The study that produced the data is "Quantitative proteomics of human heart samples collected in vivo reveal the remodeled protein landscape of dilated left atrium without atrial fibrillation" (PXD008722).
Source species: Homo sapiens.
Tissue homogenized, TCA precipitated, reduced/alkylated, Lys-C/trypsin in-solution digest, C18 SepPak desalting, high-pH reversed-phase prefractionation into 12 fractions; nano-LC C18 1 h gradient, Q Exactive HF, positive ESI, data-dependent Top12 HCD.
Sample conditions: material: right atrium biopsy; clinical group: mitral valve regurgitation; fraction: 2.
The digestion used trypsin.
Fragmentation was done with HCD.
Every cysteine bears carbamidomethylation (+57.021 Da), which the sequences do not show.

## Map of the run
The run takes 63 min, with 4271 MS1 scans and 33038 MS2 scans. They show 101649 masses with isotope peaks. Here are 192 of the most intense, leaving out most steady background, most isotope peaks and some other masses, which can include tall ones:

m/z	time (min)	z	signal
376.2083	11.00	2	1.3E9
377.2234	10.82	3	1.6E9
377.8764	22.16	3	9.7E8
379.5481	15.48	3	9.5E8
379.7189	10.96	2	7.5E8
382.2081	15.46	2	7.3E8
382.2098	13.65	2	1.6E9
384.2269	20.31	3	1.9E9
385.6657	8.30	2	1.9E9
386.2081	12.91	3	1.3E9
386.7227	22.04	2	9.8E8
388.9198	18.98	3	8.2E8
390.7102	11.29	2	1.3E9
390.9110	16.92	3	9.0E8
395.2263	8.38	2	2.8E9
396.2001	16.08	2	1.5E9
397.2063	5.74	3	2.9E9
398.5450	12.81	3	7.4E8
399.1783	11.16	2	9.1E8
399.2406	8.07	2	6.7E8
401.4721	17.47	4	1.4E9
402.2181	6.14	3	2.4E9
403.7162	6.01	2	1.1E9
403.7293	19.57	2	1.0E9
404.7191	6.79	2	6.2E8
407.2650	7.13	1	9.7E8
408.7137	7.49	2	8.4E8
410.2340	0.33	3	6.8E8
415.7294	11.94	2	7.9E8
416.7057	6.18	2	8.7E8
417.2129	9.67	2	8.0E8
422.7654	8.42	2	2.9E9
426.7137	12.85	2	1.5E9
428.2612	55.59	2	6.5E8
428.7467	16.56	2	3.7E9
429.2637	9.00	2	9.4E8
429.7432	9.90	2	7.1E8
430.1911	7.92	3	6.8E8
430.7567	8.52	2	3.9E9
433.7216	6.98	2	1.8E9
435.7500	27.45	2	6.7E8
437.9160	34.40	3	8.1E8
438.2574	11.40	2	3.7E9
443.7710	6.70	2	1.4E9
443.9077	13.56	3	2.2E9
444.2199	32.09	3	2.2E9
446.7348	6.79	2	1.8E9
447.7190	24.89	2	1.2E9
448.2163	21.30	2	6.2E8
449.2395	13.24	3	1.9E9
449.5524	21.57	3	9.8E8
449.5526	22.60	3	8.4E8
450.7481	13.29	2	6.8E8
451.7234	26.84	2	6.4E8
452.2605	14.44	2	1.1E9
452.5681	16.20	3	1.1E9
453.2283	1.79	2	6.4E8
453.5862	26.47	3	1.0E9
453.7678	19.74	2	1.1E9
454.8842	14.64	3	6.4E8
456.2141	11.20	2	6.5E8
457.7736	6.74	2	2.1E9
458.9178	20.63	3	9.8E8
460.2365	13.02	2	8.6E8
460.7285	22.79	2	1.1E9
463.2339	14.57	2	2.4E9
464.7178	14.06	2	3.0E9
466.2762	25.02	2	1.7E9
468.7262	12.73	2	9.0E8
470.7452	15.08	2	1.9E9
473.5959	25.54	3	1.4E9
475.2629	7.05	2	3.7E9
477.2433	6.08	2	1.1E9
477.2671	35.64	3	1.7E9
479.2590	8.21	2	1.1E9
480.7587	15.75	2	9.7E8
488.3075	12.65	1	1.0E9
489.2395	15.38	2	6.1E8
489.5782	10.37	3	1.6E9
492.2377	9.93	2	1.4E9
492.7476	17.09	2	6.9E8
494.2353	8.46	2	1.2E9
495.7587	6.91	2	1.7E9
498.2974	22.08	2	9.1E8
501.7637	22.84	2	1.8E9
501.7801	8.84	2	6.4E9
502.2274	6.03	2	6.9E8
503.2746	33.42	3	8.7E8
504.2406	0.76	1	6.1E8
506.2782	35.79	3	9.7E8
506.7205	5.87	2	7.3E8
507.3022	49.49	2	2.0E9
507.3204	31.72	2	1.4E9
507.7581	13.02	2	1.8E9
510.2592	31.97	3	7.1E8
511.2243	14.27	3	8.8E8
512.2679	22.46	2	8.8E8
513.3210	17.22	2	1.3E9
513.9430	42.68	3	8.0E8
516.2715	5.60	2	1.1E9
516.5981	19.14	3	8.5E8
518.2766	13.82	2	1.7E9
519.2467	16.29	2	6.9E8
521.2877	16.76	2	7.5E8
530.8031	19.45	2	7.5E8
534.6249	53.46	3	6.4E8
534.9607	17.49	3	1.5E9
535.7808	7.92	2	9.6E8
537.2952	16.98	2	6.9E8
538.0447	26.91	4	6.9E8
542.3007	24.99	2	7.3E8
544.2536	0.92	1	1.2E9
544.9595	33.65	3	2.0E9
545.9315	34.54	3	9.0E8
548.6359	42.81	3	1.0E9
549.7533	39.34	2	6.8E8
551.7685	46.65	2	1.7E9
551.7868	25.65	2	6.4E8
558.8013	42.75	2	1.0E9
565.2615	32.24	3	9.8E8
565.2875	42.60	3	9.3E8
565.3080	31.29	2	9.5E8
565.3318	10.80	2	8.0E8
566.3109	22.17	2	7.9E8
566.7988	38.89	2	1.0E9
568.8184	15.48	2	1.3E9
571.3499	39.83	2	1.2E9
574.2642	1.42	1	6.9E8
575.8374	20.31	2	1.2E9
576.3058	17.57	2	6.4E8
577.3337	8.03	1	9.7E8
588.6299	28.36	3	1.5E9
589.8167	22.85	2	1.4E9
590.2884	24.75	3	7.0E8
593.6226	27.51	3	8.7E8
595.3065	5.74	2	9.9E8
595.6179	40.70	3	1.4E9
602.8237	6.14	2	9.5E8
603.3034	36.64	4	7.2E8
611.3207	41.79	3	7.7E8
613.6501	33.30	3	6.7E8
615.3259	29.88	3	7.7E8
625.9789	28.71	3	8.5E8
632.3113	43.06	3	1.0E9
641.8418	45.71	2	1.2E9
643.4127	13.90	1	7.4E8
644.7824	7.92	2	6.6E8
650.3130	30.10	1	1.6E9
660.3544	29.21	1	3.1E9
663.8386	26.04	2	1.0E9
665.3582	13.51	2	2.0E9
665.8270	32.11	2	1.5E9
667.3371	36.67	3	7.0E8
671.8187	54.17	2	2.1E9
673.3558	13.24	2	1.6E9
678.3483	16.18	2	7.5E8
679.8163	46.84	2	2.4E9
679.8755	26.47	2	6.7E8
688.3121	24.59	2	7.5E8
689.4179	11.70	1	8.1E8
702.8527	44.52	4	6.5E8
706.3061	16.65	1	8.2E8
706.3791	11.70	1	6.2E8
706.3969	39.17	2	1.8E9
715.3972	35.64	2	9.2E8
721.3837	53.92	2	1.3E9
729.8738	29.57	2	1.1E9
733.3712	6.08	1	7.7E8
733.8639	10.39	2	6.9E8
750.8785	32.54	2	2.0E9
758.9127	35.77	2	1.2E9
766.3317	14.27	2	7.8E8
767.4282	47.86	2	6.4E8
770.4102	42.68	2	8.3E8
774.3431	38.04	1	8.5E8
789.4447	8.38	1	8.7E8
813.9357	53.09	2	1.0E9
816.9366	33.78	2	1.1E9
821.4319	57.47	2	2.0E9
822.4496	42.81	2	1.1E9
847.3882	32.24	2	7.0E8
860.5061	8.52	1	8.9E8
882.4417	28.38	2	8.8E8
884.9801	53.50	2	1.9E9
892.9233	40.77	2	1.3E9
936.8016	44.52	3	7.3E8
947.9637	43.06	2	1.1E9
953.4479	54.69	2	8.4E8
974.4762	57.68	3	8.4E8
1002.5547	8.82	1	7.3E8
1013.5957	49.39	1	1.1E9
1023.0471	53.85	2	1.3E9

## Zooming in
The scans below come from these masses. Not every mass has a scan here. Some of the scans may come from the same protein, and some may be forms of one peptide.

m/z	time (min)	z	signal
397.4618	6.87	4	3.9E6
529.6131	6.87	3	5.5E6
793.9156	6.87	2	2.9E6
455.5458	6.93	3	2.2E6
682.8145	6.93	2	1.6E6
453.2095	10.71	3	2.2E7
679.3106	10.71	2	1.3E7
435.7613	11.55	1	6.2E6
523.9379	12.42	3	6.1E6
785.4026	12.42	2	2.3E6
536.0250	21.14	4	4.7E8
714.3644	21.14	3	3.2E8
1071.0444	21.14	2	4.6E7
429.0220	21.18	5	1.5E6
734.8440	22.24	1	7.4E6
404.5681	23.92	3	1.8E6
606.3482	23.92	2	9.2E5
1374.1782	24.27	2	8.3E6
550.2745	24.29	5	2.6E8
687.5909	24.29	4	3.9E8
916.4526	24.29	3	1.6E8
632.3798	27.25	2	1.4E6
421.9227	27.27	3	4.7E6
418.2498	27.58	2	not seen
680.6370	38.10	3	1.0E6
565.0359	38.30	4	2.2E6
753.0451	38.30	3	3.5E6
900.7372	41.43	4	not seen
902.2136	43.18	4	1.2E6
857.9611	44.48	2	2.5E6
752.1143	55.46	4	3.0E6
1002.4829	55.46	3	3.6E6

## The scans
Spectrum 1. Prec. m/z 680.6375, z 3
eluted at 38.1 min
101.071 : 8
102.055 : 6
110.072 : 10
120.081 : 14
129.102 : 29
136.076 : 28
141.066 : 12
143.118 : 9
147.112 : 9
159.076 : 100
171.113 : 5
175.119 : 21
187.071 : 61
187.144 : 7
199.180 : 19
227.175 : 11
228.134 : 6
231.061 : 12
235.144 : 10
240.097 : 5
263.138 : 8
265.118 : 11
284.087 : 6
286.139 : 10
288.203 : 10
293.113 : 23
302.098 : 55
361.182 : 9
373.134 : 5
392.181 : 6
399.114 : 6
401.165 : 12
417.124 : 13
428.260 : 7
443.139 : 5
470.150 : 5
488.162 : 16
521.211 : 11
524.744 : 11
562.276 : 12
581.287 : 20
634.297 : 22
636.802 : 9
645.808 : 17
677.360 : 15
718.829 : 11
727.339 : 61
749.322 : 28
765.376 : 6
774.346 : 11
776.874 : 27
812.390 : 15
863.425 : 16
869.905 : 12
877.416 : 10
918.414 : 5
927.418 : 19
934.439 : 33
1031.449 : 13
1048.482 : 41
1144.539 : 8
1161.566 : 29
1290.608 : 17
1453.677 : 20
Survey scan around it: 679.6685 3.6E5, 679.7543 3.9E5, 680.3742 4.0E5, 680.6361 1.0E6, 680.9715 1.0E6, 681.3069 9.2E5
Top candidate: DADDAVYELNGKDLCGER
Match probability: 99%
Protein: Serine/arginine-rich splicing factor 4 (SRSF4, Q08170)
Annotated peaks: Imm-E at 102.06, Imm-Y at 136.08, int AV-CO at 143.12, a2 at 159.08, int AV at 171.11, y1 at 175.12, b2 at 187.07, int LN at 228.13, int DD at 231.06, int VY-CO at 235.14, int VY at 263.14, int YE-CO at 265.12, b3-H2O at 284.09, int DAV at 286.14, int YE at 293.11, b3 at 302.10, y3 at 361.18, int ADDA at 373.13, int VYE at 392.18, b4-H2O at 399.11, int DDAV at 401.17, b4 at 417.12, b5-H2O at 470.15, b5 at 488.16, y4 at 521.21, y9++ at 524.74, y10++ at 581.29, y5 at 634.30, y11-H2O++ at 636.80, y11++ at 645.81, y12-NH3++ at 718.83, y12++ at 727.34, y6 at 749.32, y13++ at 776.87, y14++ at 812.39, y15++ at 869.91, y7 at 877.42, y16-H2O++ at 918.41, y16++ at 927.42, y8 at 934.44, y9-NH3 at 1031.45, y9 at 1048.48, y10-NH3 at 1144.54, y10 at 1161.57, y11 at 1290.61, y12 at 1453.68

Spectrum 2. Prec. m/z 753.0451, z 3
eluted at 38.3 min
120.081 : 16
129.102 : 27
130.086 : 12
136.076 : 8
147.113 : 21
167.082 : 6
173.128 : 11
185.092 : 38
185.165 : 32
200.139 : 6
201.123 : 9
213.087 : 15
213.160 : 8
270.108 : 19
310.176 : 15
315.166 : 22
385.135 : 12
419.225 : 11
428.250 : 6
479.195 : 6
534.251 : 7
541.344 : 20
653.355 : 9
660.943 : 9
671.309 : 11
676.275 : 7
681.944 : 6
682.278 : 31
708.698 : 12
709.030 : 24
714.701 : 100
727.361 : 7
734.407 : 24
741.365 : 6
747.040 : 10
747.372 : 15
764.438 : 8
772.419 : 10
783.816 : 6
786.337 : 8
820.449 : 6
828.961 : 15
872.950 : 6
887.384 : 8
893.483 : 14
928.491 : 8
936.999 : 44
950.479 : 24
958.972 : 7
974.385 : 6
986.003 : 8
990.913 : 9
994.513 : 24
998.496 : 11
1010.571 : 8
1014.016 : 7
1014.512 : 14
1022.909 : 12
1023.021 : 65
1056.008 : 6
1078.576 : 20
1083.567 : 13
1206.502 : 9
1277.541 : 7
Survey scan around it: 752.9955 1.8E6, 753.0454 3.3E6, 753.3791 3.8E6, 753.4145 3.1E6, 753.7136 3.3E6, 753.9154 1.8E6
Top candidate: DPGDSEELTRFPGLRGPTGQK
Match probability: 90%
Protein: Uncharacterized protein C1orf198 (C1orf198, Q9H425)
Annotated peaks: Imm-F at 120.08, y1-H2O at 129.10, y1-NH3 at 130.09, y1 at 147.11, a2 at 185.09, b2 at 213.09, b3 at 270.11, y3-NH3 at 315.17, b4 at 385.14, y20+++ at 714.70, precursor-H2O+++ at 747.04, precursor-NH3+++ at 747.37, y14++ at 764.44, y15-NH3++ at 820.45, y15++ at 828.96, y16++ at 893.48, y17-NH3++ at 928.49, y17++ at 937.00, y18-NH3++ at 986.00, y18++ at 994.51, y10 at 1010.57, y19-H2O++ at 1014.02, y19-NH3++ at 1014.51, y19++ at 1023.02, b20++ at 1056.01
Probably mixed in: SLNIKTDPVDIYK, 2+, precursor 753.41. Ions: b2 at 201.12, y2 at 310.18, b4 at 428.25, y6 at 734.41, b7 at 772.42, y8 at 950.48, y9 at 1078.58, b10 at 1083.57

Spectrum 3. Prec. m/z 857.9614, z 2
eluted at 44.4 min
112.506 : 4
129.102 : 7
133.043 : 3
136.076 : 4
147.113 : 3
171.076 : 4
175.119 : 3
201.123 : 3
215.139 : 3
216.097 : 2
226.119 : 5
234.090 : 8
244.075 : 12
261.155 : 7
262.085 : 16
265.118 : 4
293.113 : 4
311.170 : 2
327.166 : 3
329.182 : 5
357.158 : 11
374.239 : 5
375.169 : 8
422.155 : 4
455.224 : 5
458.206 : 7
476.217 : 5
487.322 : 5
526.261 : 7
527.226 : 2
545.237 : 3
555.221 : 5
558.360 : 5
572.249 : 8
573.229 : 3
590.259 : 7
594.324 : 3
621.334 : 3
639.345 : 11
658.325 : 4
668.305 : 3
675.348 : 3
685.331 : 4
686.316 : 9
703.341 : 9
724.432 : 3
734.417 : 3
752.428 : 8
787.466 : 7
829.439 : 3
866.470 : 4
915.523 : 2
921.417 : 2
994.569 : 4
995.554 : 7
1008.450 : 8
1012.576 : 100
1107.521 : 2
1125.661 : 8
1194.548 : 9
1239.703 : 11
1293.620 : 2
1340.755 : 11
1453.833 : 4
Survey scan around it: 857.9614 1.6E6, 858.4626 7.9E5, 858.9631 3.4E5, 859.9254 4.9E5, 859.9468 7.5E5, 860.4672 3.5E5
Top candidate: CTLTNIPQTQALLNK
Match probability: 99%
Protein: Protein transport protein Sec24B (SEC24B, O95487)
Annotated peaks: y1-H2O at 129.10, a1 at 133.04, y1 at 147.11, int TL at 215.14, int TN at 216.10, int PQ at 226.12, a2 at 234.09, b2-H2O at 244.08, y2 at 261.16, b2 at 262.09, int LTN-H2O at 311.17, int PQT at 327.17, int LTN at 329.18, b3-H2O at 357.16, y3 at 374.24, b3 at 375.17, int PQTQ at 455.22, b4-H2O at 458.21, b4 at 476.22, y4 at 487.32, int PQTQA at 526.26, y5 at 558.36, b5-H2O at 572.25, b5-NH3 at 573.23, b5 at 590.26, int PQTQAL at 639.35, a6 at 675.35, b6-H2O at 685.33, b6-NH3 at 686.32, b6 at 703.34, y7 at 787.47, y8 at 915.52, y9-H2O at 994.57, y9-NH3 at 995.55, y9 at 1012.58, y10 at 1125.66, y11 at 1239.70, y12 at 1340.76, y13 at 1453.83

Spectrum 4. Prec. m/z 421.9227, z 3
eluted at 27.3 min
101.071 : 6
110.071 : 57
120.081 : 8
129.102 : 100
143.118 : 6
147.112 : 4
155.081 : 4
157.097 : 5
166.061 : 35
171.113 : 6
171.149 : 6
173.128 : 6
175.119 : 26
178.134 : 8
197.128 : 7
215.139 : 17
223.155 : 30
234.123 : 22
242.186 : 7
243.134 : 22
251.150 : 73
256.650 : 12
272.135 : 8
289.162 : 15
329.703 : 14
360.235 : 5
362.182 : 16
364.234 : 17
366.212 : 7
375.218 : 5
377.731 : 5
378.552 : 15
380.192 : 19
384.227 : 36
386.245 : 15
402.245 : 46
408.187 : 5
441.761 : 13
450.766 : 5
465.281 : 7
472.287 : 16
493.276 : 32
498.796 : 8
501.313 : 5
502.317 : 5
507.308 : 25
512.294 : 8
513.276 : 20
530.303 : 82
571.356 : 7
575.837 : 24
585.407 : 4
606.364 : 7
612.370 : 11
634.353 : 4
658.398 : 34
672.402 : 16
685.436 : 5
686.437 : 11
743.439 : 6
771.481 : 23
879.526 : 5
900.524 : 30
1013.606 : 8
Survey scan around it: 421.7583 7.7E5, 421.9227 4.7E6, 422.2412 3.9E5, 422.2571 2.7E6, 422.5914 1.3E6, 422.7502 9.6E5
Top candidate: IHLEIKQLNR
Match probability: 99%
Protein: Protein ERGIC-53 (LMAN1, P49257)
Annotated peaks: Imm-Q at 101.07, Imm-H at 110.07, y1 at 175.12, int LE-CO at 215.14, a2 at 223.16, int IK at 242.19, int LE at 243.13, b2 at 251.15, y2-NH3 at 272.14, y2 at 289.16, y5++ at 329.70, int HLE-H2O at 362.18, b3 at 364.23, y6-NH3++ at 377.73, int HLE at 380.19, y9+++ at 384.23, y6++ at 386.25, y3 at 402.25, y7-H2O++ at 441.76, y7++ at 450.77, a4 at 465.28, b4 at 493.28, y8-NH3++ at 498.80, y8++ at 507.31, y4-H2O at 512.29, y4-NH3 at 513.28, y4 at 530.30, y9++ at 575.84, b5 at 606.36, y5 at 658.40, y6 at 771.48, y7 at 900.52, y8 at 1013.61

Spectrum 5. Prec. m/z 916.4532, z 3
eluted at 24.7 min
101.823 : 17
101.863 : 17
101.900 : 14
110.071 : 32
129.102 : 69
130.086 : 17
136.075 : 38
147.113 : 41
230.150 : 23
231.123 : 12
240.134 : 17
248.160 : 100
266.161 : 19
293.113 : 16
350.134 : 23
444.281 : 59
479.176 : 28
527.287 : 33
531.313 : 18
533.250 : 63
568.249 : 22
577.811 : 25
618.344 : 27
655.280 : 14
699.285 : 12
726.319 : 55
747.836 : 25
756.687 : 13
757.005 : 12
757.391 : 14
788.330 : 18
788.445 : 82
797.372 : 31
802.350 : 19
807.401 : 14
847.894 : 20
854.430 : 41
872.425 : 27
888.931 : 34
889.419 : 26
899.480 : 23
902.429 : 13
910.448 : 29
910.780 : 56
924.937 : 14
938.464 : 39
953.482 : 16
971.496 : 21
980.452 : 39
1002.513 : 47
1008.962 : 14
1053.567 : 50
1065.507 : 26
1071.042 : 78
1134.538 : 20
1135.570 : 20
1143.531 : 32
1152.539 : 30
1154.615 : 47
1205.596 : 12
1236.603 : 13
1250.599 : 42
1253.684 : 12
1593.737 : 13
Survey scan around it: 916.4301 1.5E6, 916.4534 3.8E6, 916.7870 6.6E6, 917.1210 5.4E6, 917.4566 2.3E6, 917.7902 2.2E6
Top candidate: ADYEKHKVYACEVTHQGLSSPVTK
Match probability: 99%
Protein: Immunoglobulin kappa light chain (P0DOX7) (or a close relative)
Annotated peaks: Imm-H at 110.07, y1-H2O at 129.10, y1-NH3 at 130.09, Imm-Y at 136.08, y1 at 147.11, y2-H2O at 230.15, y2 at 248.16, y5++ at 266.16, int YE at 293.11, b3 at 350.13, y4 at 444.28, b4 at 479.18, y10++ at 527.29, y5 at 531.31, y11++ at 577.81, y6 at 618.34, b6-H2O at 726.32, b12++ at 747.84, y8 at 788.45, b13++ at 797.37, y15++ at 807.40, b14++ at 847.89, y22+++ at 854.43, b7 at 872.43, y16++ at 888.93, y9-NH3 at 899.48, precursor-H2O+++ at 910.45, precursor-NH3+++ at 910.78, y17++ at 938.46, b8-H2O at 953.48, b8 at 971.50, b16++ at 980.45, y18++ at 1002.51, b17++ at 1008.96, y10 at 1053.57, b18++ at 1065.51, y19++ at 1071.04, b20-H2O++ at 1143.53, b20++ at 1152.54, y11 at 1154.62, b10 at 1205.60, b22++ at 1250.60, y12 at 1253.68, b13 at 1593.74

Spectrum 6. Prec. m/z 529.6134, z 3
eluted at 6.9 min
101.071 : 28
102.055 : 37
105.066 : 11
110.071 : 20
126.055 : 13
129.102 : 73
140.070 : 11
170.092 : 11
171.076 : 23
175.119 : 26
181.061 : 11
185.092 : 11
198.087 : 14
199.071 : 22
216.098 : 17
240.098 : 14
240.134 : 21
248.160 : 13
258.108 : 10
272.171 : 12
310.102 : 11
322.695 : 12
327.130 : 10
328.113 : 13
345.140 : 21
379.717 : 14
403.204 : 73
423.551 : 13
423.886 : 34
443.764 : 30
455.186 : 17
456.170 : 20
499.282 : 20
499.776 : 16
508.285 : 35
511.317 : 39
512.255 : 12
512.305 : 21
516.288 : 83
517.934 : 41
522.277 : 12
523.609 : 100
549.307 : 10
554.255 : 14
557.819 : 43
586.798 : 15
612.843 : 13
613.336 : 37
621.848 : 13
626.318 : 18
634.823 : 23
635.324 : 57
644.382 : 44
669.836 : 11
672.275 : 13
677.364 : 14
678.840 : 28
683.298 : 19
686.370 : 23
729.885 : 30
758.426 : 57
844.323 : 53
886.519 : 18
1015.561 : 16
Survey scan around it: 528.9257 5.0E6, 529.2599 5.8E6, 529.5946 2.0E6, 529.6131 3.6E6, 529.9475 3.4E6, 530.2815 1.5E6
Top candidate: QSEQVEKNKINNR
Match probability: 99%
Protein: Clathrin light chain B (CLTB, P09497)
Annotated peaks: a1 at 101.07, Imm-E at 102.06, y1 at 175.12, b2-H2O at 198.09, b2-NH3 at 199.07, b2 at 216.10, int EQ-H2O at 240.10, int EQ at 258.11, y5++ at 322.70, b3-H2O at 327.13, b3-NH3 at 328.11, b3 at 345.14, y6++ at 379.72, y3 at 403.20, y7++ at 443.76, b4-H2O at 455.19, b4-NH3 at 456.17, y8-H2O++ at 499.28, y8-NH3++ at 499.78, y8++ at 508.29, y4 at 516.29, precursor-H2O+++ at 523.61, y9-NH3++ at 549.31, b5-H2O at 554.26, y9++ at 557.82, y10-H2O++ at 612.84, y10-NH3++ at 613.34, y10++ at 621.85, y5 at 644.38, y11-H2O++ at 677.36, b6-H2O at 683.30, y11++ at 686.37, y12++ at 729.89, y6 at 758.43, y7 at 886.52, y8 at 1015.56

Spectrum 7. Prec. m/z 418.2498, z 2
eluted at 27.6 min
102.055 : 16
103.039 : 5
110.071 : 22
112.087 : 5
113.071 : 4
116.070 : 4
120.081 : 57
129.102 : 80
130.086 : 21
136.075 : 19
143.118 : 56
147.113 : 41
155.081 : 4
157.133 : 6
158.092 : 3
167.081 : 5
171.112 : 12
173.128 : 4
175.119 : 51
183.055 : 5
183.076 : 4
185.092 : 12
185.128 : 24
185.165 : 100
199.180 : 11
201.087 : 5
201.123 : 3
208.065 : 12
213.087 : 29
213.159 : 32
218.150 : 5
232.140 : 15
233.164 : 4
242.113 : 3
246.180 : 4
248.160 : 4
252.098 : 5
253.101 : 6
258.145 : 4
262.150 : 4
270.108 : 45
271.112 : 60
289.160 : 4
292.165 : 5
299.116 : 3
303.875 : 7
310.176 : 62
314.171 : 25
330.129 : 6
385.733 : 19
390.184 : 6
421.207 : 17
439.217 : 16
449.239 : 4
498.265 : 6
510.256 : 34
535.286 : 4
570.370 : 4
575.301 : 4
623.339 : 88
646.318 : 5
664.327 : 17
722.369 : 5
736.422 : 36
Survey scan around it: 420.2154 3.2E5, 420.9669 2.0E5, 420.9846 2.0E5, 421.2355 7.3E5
Top candidate: VLLAEYK
Match probability: 95%
Protein: Serine/threonine-protein kinase N2 (PKN2, Q16513)
Annotated peaks: Imm-E at 102.06, y1-H2O at 129.10, y1-NH3 at 130.09, Imm-Y at 136.08, y1 at 147.11, a2 at 185.17, b2 at 213.16, y2-H2O at 292.17, y2 at 310.18, int LAE at 314.17, y3-H2O at 421.21, y3 at 439.22, y4 at 510.26, y5 at 623.34, y6 at 736.42

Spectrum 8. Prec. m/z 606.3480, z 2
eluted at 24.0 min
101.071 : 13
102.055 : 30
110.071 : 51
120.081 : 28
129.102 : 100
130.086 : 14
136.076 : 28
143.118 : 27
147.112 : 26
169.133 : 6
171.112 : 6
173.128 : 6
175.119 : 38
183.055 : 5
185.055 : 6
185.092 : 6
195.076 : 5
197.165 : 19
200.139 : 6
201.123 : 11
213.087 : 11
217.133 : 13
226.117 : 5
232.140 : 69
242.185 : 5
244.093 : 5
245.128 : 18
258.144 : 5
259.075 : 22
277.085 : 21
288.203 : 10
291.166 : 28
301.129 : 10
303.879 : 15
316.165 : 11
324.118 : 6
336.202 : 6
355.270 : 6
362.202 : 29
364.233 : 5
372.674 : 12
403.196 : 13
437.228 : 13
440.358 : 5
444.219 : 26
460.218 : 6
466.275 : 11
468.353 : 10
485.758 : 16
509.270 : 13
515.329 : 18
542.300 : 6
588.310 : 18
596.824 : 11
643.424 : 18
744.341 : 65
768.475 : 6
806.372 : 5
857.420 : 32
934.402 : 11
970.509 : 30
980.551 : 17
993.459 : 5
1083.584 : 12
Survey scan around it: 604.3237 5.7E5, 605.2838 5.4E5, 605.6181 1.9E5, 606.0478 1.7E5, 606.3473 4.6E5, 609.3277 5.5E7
Top candidate: KLLLHYPDGR
Match probability: 99%
Protein: Isoform 2 of Sarcalumenin (SRL, Q86TD4-1)
Annotated peaks: Imm-H at 110.07, Imm-Y at 136.08, y1 at 175.12, y2 at 232.14, b2 at 242.19, b3 at 355.27, int LLH at 364.23, y6++ at 372.67, a4 at 440.36, y4 at 444.22, b4 at 468.35, y8++ at 485.76, y9++ at 542.30, y6 at 744.34, b6 at 768.48, y7 at 857.42, y8 at 970.51, b8 at 980.55, y9 at 1083.58

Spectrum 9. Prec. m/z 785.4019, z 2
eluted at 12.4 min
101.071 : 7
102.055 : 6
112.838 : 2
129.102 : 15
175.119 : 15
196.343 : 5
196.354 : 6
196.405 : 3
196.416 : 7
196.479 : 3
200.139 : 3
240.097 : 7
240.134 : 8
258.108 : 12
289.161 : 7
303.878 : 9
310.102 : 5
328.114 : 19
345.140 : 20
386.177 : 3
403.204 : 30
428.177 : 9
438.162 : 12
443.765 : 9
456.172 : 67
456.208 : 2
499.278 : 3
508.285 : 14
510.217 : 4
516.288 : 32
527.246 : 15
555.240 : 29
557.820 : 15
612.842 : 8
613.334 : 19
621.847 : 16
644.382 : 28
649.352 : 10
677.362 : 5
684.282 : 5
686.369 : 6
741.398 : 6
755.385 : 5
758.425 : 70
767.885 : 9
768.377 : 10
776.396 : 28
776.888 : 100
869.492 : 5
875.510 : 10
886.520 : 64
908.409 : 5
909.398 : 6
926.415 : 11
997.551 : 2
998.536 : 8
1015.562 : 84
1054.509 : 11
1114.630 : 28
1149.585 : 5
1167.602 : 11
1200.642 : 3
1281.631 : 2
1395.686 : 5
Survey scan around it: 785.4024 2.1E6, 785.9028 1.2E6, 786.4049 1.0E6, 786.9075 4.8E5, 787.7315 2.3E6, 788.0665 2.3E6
Against scan 6, the neutral mass is about 17.03 Da lighter. The peaks in common include scan 6's y6, y7, y7++, y8, y8++, y9++, y10++ and y11++. Moved by the same mass: that scan's b3 to 328.11.
Top candidate: (pyro)-QSEQVEKNKINNR
Match probability: 99%
Protein: Clathrin light chain B (CLTB, P09497)
Annotated peaks: Imm-Q at 101.07, Imm-E at 102.06, y1 at 175.12, int EQ-H2O at 240.10, int EQ at 258.11, y2 at 289.16, b3-H2O at 310.10, b3 at 328.11, int SEQ at 345.14, y3-NH3 at 386.18, y3 at 403.20, a4 at 428.18, b4-H2O at 438.16, y7++ at 443.77, b4 at 456.17, y8-H2O++ at 499.28, y8++ at 508.29, y4 at 516.29, a5 at 527.25, b5 at 555.24, y9++ at 557.82, y10-H2O++ at 612.84, y10-NH3++ at 613.33, y10++ at 621.85, y5 at 644.38, y11-H2O++ at 677.36, b6 at 684.28, y11++ at 686.37, y6-NH3 at 741.40, y6 at 758.43, precursor-H2O++ at 776.40, precursor-NH3++ at 776.89, y7-NH3 at 869.49, y7 at 886.52, b8-H2O at 908.41, b8-NH3 at 909.40, b8 at 926.42, y8-H2O at 997.55, y8-NH3 at 998.54, y8 at 1015.56, b9 at 1054.51, y9 at 1114.63, b10-H2O at 1149.59, b10 at 1167.60, b11 at 1281.63, b12 at 1395.69

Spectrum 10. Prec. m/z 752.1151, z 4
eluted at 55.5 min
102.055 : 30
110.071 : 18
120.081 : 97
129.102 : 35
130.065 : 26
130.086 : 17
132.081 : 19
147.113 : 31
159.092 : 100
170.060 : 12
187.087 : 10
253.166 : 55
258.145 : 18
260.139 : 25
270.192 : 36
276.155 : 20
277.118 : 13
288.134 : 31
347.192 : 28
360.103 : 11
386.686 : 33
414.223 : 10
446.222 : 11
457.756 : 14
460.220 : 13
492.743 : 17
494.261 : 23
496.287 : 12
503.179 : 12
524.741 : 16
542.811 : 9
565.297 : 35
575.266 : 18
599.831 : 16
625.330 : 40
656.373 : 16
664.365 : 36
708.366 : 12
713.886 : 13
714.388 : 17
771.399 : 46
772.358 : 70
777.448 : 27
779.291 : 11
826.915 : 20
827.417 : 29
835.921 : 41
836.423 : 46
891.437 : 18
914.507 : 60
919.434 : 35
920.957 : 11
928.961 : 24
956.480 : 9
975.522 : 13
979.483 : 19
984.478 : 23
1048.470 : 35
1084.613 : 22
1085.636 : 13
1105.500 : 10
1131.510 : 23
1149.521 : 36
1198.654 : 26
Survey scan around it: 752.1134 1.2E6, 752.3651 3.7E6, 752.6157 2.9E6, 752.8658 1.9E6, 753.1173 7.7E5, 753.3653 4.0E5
Top candidate: LRPEEM(ox)FETWEDDLNGIHIVAFAEK
Match probability: 99%
Protein: Calsequestrin-2 (CASQ2, O14958)
Annotated peaks: Imm-E at 102.06, Imm-H at 110.07, Imm-F at 120.08, y1-H2O at 129.10, y1-NH3 at 130.09, y1 at 147.11, Imm-W at 159.09, b2-NH3 at 253.17, y2-H2O at 258.15, int TW-CO at 260.14, b2 at 270.19, y2 at 276.16, int FE at 277.12, int TW at 288.13, y3 at 347.19, int EDD at 360.10, b6++ at 386.69, y8++ at 457.76, b7++ at 460.22, y4 at 494.26, b4 at 496.29, int PEEM(ox) at 503.18, b8++ at 524.74, y10++ at 542.81, y5 at 565.30, b9++ at 575.27, y11++ at 599.83, b5 at 625.33, y12++ at 656.37, y6 at 664.37, b6-CH4SO at 708.37, y13++ at 713.89, y13++ M+1 at 714.39, y14++ at 771.40, b6 at 772.36, y7 at 777.45, int PEEM(ox)FE at 779.29, y15-H2O++ at 826.92, y15-H2O++ M+1 at 827.42, y15++ at 835.92, y15++ M+1 at 836.42, a7 at 891.44, y8 at 914.51, b7 at 919.43, y16++ at 928.96, y17++ at 979.48, b8-CH4SO at 984.48, b8 at 1048.47, y10 at 1084.61, b9-H2O at 1131.51, b9 at 1149.52, y11 at 1198.65

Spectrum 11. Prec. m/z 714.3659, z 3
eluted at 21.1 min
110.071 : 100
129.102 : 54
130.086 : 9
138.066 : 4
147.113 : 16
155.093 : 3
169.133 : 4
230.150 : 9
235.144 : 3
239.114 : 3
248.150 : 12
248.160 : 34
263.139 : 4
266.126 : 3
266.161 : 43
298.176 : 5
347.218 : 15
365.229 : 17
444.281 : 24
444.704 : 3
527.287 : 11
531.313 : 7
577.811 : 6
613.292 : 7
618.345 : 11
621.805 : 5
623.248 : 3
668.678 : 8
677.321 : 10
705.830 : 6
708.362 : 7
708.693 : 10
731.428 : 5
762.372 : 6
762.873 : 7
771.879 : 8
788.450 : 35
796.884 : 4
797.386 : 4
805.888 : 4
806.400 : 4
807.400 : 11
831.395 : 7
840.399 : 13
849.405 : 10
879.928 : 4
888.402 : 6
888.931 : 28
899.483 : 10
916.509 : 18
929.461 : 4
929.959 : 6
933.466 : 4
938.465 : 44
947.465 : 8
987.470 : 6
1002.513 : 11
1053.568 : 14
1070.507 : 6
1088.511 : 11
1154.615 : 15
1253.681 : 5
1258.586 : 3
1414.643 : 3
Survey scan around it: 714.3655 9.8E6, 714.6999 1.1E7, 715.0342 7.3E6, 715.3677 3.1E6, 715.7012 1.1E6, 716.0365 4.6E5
Against scan 5, this peptide measures about 606.26 Da lighter. Shared peaks include that scan's y10++, y11, y11++, y12, y15++, y16++, y17++ and y18++. Shifted by that mass, divided by the ion's charge: scan 5's b7 to 266.16 (b2 here), b8 to 365.23 (b3 here), b12++ to 444.70 (b7++ here), b13 to 987.47 (b8 here), b16++ to 677.32 (b11++ here).
Top candidate: HKVYACEVTHQGLSSPVTK
Match probability: 99%
Protein: Immunoglobulin kappa light chain (P0DOX7) (or a close relative)
Annotated peaks: Imm-H at 110.07, y1-H2O at 129.10, y1-NH3 at 130.09, y1 at 147.11, y2-H2O at 230.15, int VY-CO at 235.14, int TH at 239.11, b2-H2O at 248.15, y2 at 248.16, int VY at 263.14, int HQ at 266.13, b2 at 266.16, int PVT at 298.18, b3-H2O at 347.22, b3 at 365.23, y4 at 444.28, b7++ at 444.70, y10++ at 527.29, y5 at 531.31, y11++ at 577.81, b10++ at 613.29, y6 at 618.35, y18+++ at 668.68, b11++ at 677.32, b12++ at 705.83, precursor-H2O+++ at 708.36, precursor-NH3+++ at 708.69, y7 at 731.43, b13++ at 762.37, y14-H2O++ at 762.87, y14++ at 771.88, y8 at 788.45, b14-H2O++ at 796.88, b14-H2O++ M+1 at 797.39, b14++ at 805.89, y15++ at 807.40, b15-H2O++ at 840.40, b15++ at 849.41, y16-H2O++ at 879.93, b7 at 888.40, y16++ at 888.93, y9-NH3 at 899.48, y9 at 916.51, y17-H2O++ at 929.46, y17-NH3++ at 929.96, y17++ at 938.47, b17++ at 947.47, b8 at 987.47, y18++ at 1002.51, y10 at 1053.57, b9-H2O at 1070.51, b9 at 1088.51, y11 at 1154.62, y12 at 1253.68

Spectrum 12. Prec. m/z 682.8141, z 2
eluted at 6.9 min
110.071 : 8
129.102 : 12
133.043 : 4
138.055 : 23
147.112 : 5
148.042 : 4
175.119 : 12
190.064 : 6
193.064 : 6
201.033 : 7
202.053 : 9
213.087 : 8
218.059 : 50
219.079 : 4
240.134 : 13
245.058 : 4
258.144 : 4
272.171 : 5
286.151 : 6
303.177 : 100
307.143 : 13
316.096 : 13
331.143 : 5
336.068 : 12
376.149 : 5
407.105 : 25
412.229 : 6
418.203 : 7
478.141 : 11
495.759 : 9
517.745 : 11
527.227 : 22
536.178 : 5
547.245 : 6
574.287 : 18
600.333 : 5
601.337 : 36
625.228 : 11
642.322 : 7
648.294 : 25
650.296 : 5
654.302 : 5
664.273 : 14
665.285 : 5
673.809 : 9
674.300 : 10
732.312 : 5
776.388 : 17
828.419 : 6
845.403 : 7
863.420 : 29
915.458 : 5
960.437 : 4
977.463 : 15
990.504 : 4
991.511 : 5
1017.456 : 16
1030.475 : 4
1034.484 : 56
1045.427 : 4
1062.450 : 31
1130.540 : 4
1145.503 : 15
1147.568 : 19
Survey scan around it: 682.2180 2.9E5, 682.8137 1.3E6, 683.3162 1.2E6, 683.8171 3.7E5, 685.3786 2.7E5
Top candidate: GCLGNSKTEDQR
Match probability: 99%
Protein: Guanine nucleotide-binding protein G(s) subunit alpha isoforms short (GNAS, P63092)
Annotated peaks: Imm-C(cam) at 133.04, y1 at 175.12, a2 at 190.06, b2 at 218.06, y2-NH3 at 286.15, y2 at 303.18, b3 at 331.14, y3 at 418.20, y9++ at 517.75, y4 at 547.25, y10++ at 574.29, y5 at 648.29, y11++ at 654.30, precursor-H2O++ at 673.81, precursor-NH3++ at 674.30, y6 at 776.39, y7-H2O at 845.40, y7 at 863.42, y8-NH3 at 960.44, y8 at 977.46, y9-NH3 at 1017.46, y9 at 1034.48, b10-NH3 at 1045.43, b10 at 1062.45, y10-NH3 at 1130.54, y10 at 1147.57

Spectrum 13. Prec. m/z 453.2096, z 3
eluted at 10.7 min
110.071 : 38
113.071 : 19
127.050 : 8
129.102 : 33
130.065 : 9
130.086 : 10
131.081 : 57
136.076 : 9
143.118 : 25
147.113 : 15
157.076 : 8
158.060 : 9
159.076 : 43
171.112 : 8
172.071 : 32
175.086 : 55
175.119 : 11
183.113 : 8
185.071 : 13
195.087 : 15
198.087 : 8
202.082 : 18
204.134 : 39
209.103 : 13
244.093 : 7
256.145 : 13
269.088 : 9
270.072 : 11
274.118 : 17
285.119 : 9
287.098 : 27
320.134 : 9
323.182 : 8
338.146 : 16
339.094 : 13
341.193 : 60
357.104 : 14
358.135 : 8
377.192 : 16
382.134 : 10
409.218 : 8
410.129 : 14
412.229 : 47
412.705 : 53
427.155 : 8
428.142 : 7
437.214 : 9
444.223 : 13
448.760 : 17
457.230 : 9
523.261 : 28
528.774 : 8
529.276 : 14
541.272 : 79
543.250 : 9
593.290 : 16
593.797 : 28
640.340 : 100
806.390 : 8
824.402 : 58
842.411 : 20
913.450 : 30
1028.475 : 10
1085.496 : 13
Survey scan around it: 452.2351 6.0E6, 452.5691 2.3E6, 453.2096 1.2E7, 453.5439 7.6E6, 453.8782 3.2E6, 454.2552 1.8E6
Top candidate: ASNGDAW(ox)VEAHGK
Match probability: 90%
Protein: Stress-70 protein, mitochondrial (HSPA9, P38646)
Annotated peaks: Imm-H at 110.07, y1-H2O at 129.10, y1-NH3 at 130.09, a2 at 131.08, y1 at 147.11, b2 at 159.08, int NG at 172.07, int HG at 195.09, int SN at 202.08, y2 at 204.13, int AH at 209.10, int GDA at 244.09, int AW(ox) at 274.12, int NGD at 287.10, int EAH-H2O at 320.13, y3-H2O at 323.18, int EAH at 338.15, y3 at 341.19, int NGDA at 358.14, y4 at 412.23, y7-H2O++ at 412.71, b5-H2O at 427.16, b5-NH3 at 428.14, int VEAH at 437.21, y8++ at 457.23, y5-H2O at 523.26, y5 at 541.27, y10++ at 543.25, y6 at 640.34, y7-H2O at 824.40, y7 at 842.41, y8 at 913.45, y9 at 1028.48, y10 at 1085.50

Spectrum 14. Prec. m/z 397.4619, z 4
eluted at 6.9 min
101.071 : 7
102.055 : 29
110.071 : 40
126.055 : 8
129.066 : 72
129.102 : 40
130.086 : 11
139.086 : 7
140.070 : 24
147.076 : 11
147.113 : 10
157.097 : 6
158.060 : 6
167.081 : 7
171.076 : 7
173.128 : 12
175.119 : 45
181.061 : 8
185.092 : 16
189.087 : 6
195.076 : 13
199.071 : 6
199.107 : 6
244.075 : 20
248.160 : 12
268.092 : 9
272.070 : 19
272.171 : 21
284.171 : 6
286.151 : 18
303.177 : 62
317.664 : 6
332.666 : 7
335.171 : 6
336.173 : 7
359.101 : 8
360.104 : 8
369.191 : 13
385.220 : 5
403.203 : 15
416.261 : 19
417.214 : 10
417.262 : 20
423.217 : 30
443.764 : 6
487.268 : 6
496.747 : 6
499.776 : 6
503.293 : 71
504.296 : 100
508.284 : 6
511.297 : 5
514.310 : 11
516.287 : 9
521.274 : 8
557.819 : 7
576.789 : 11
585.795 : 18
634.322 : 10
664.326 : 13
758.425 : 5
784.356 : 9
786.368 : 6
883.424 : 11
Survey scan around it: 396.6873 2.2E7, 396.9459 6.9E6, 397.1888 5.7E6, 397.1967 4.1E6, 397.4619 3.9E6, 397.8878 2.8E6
The same neutral mass as scan 6, in a different charge state and at about the same time. Shared peaks include that scan's y1, y3, y4, y6, y7++, y8++ and y9++.
Top candidate: QSEQVEKNKINNR
Match probability: 90%
Protein: Clathrin light chain B (CLTB, P09497)
Annotated peaks: a1 at 101.07, Imm-E at 102.06, y1 at 175.12, b2-NH3 at 199.07, y3 at 403.20, y7++ at 443.76, y8-NH3++ at 499.78, y8++ at 508.28, y4 at 516.29, y9++ at 557.82, y6 at 758.43

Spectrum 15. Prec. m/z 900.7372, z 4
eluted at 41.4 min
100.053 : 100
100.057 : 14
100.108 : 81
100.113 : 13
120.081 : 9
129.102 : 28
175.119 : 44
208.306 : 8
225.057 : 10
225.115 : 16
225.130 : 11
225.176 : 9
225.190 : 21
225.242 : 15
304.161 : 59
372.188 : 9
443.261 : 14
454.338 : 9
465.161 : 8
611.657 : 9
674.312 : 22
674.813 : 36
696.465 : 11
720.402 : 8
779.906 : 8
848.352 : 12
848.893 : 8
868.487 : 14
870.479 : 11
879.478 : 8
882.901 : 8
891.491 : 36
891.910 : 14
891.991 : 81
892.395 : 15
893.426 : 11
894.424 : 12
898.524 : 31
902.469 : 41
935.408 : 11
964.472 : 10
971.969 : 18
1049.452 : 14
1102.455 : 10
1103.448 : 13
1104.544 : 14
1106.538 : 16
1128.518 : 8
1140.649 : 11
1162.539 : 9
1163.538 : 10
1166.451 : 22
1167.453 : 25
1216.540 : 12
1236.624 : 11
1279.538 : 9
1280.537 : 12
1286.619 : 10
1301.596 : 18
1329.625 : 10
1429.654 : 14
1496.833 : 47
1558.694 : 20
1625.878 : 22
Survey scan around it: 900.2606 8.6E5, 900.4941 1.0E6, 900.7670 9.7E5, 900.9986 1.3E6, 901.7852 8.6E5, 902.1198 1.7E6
Top candidate: no reliable match

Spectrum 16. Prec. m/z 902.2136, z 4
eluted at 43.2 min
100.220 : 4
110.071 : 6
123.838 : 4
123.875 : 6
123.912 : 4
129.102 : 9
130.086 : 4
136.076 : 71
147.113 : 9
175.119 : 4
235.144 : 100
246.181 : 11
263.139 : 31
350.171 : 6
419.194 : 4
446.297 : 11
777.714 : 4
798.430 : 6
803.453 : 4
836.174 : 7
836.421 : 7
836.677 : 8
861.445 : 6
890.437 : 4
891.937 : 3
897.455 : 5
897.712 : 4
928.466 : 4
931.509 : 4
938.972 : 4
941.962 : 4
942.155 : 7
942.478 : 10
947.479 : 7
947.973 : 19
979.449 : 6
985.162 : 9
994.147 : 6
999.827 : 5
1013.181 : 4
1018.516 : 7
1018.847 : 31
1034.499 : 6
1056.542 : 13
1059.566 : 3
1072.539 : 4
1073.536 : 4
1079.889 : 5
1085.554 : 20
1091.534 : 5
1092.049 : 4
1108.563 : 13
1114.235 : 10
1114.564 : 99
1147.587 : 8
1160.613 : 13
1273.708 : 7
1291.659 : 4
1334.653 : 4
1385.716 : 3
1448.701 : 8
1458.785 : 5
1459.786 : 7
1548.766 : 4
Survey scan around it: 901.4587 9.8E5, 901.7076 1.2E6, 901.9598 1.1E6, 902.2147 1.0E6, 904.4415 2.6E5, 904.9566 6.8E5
Top candidate: YVSSLTEEISKRGAGMP(ox)GQHGQITQQELDTVVK with an M+3 precursor
Match probability: 70%
Alternative assignments: YVSSLTEEISKRGAGM(ox)PGQHGQITQQELDTVVK with an M+3 precursor, 15%
The site of the modification is ambiguous.
Protein: Protein ERGIC-53 (LMAN1, P49257)
Annotated peaks (best match): Imm-H at 110.07, y1-H2O at 129.10, y1-NH3 at 130.09, Imm-Y at 136.08, y1 at 147.11, a2 at 235.14, y2 at 246.18, b2 at 263.14, b3 at 350.17, b4-H2O at 419.19, y4 at 446.30, y7 at 803.45, y8 at 931.51, y17-NH3++ at 938.97, y17++ at 947.48, y17++ M+1 at 947.97, y28+++ at 1018.52, y28+++ M+1 at 1018.85, y9 at 1059.57, b10-H2O at 1091.53, y31+++ at 1114.24, y31+++ M+1 at 1114.56, y10 at 1160.61, y11 at 1273.71, y13 at 1458.79, y13 M+1 at 1459.79

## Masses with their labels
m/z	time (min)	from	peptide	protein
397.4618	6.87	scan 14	QSEQVEKNKINNR	CLTB
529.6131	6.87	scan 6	QSEQVEKNKINNR	CLTB
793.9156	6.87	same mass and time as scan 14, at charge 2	QSEQVEKNKINNR	CLTB
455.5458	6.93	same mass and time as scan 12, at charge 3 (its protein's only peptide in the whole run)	GCLGNSKTEDQR	GNAS (rests on one peptide)
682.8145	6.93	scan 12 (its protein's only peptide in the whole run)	GCLGNSKTEDQR	GNAS (rests on one peptide)
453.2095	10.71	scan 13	ASNGDAW(ox)VEAHGK	HSPA9
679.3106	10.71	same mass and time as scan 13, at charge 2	ASNGDAW(ox)VEAHGK	HSPA9
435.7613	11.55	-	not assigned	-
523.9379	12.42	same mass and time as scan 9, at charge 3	(pyro)-QSEQVEKNKINNR	CLTB
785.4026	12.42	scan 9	(pyro)-QSEQVEKNKINNR	CLTB
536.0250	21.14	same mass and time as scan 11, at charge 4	HKVYACEVTHQGLSSPVTK	Immunoglobulin kappa light chain (P0DOX7) (or a close relative)
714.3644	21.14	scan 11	HKVYACEVTHQGLSSPVTK	Immunoglobulin kappa light chain (P0DOX7) (or a close relative)
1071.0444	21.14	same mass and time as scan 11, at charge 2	HKVYACEVTHQGLSSPVTK	Immunoglobulin kappa light chain (P0DOX7) (or a close relative)
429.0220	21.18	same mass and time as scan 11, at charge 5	HKVYACEVTHQGLSSPVTK	Immunoglobulin kappa light chain (P0DOX7) (or a close relative)
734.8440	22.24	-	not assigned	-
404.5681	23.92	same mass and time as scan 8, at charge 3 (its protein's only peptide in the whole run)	KLLLHYPDGR	SRL (rests on one peptide)
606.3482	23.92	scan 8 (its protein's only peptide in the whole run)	KLLLHYPDGR	SRL (rests on one peptide)
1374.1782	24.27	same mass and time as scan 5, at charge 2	ADYEKHKVYACEVTHQGLSSPVTK	Immunoglobulin kappa light chain (P0DOX7) (or a close relative)
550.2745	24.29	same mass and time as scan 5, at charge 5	ADYEKHKVYACEVTHQGLSSPVTK	Immunoglobulin kappa light chain (P0DOX7) (or a close relative)
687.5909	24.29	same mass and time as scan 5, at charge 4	ADYEKHKVYACEVTHQGLSSPVTK	Immunoglobulin kappa light chain (P0DOX7) (or a close relative)
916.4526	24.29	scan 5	ADYEKHKVYACEVTHQGLSSPVTK	Immunoglobulin kappa light chain (P0DOX7) (or a close relative)
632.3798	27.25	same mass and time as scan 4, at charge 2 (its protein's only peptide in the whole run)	IHLEIKQLNR	LMAN1 (rests on one peptide)
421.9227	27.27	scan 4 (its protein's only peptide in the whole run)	IHLEIKQLNR	LMAN1 (rests on one peptide)
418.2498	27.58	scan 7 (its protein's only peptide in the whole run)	VLLAEYK	PKN2 (rests on one peptide)
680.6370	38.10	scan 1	DADDAVYELNGKDLCGER	SRSF4
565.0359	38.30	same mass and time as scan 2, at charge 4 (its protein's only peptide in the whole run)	DPGDSEELTRFPGLRGPTGQK	C1orf198 (rests on one peptide)
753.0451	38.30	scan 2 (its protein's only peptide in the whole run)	DPGDSEELTRFPGLRGPTGQK	C1orf198 (rests on one peptide)
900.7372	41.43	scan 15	not assigned	-
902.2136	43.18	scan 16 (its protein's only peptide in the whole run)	YVSSLTEEISKRGAGMP(ox)GQHGQITQQELDTVVK with an M+3 precursor (site uncertain)	LMAN1 (rests on one peptide)
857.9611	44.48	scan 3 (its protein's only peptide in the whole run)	CTLTNIPQTQALLNK	SEC24B (rests on one peptide)
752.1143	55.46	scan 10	LRPEEM(ox)FETWEDDLNGIHIVAFAEK	CASQ2
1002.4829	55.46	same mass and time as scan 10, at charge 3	LRPEEM(ox)FETWEDDLNGIHIVAFAEK	CASQ2

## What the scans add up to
- Scans 4 and 16: 2 peptides of Protein ERGIC-53 (LMAN1, P49257). These scans cover residues 341-350 and 362-394 of its 510 residues.
- Scans 5 and 11: 2 peptides of Immunoglobulin kappa light chain (P0DOX7). These scans cover residues 184-207 of its 214 residues. Each could also come from a close relative.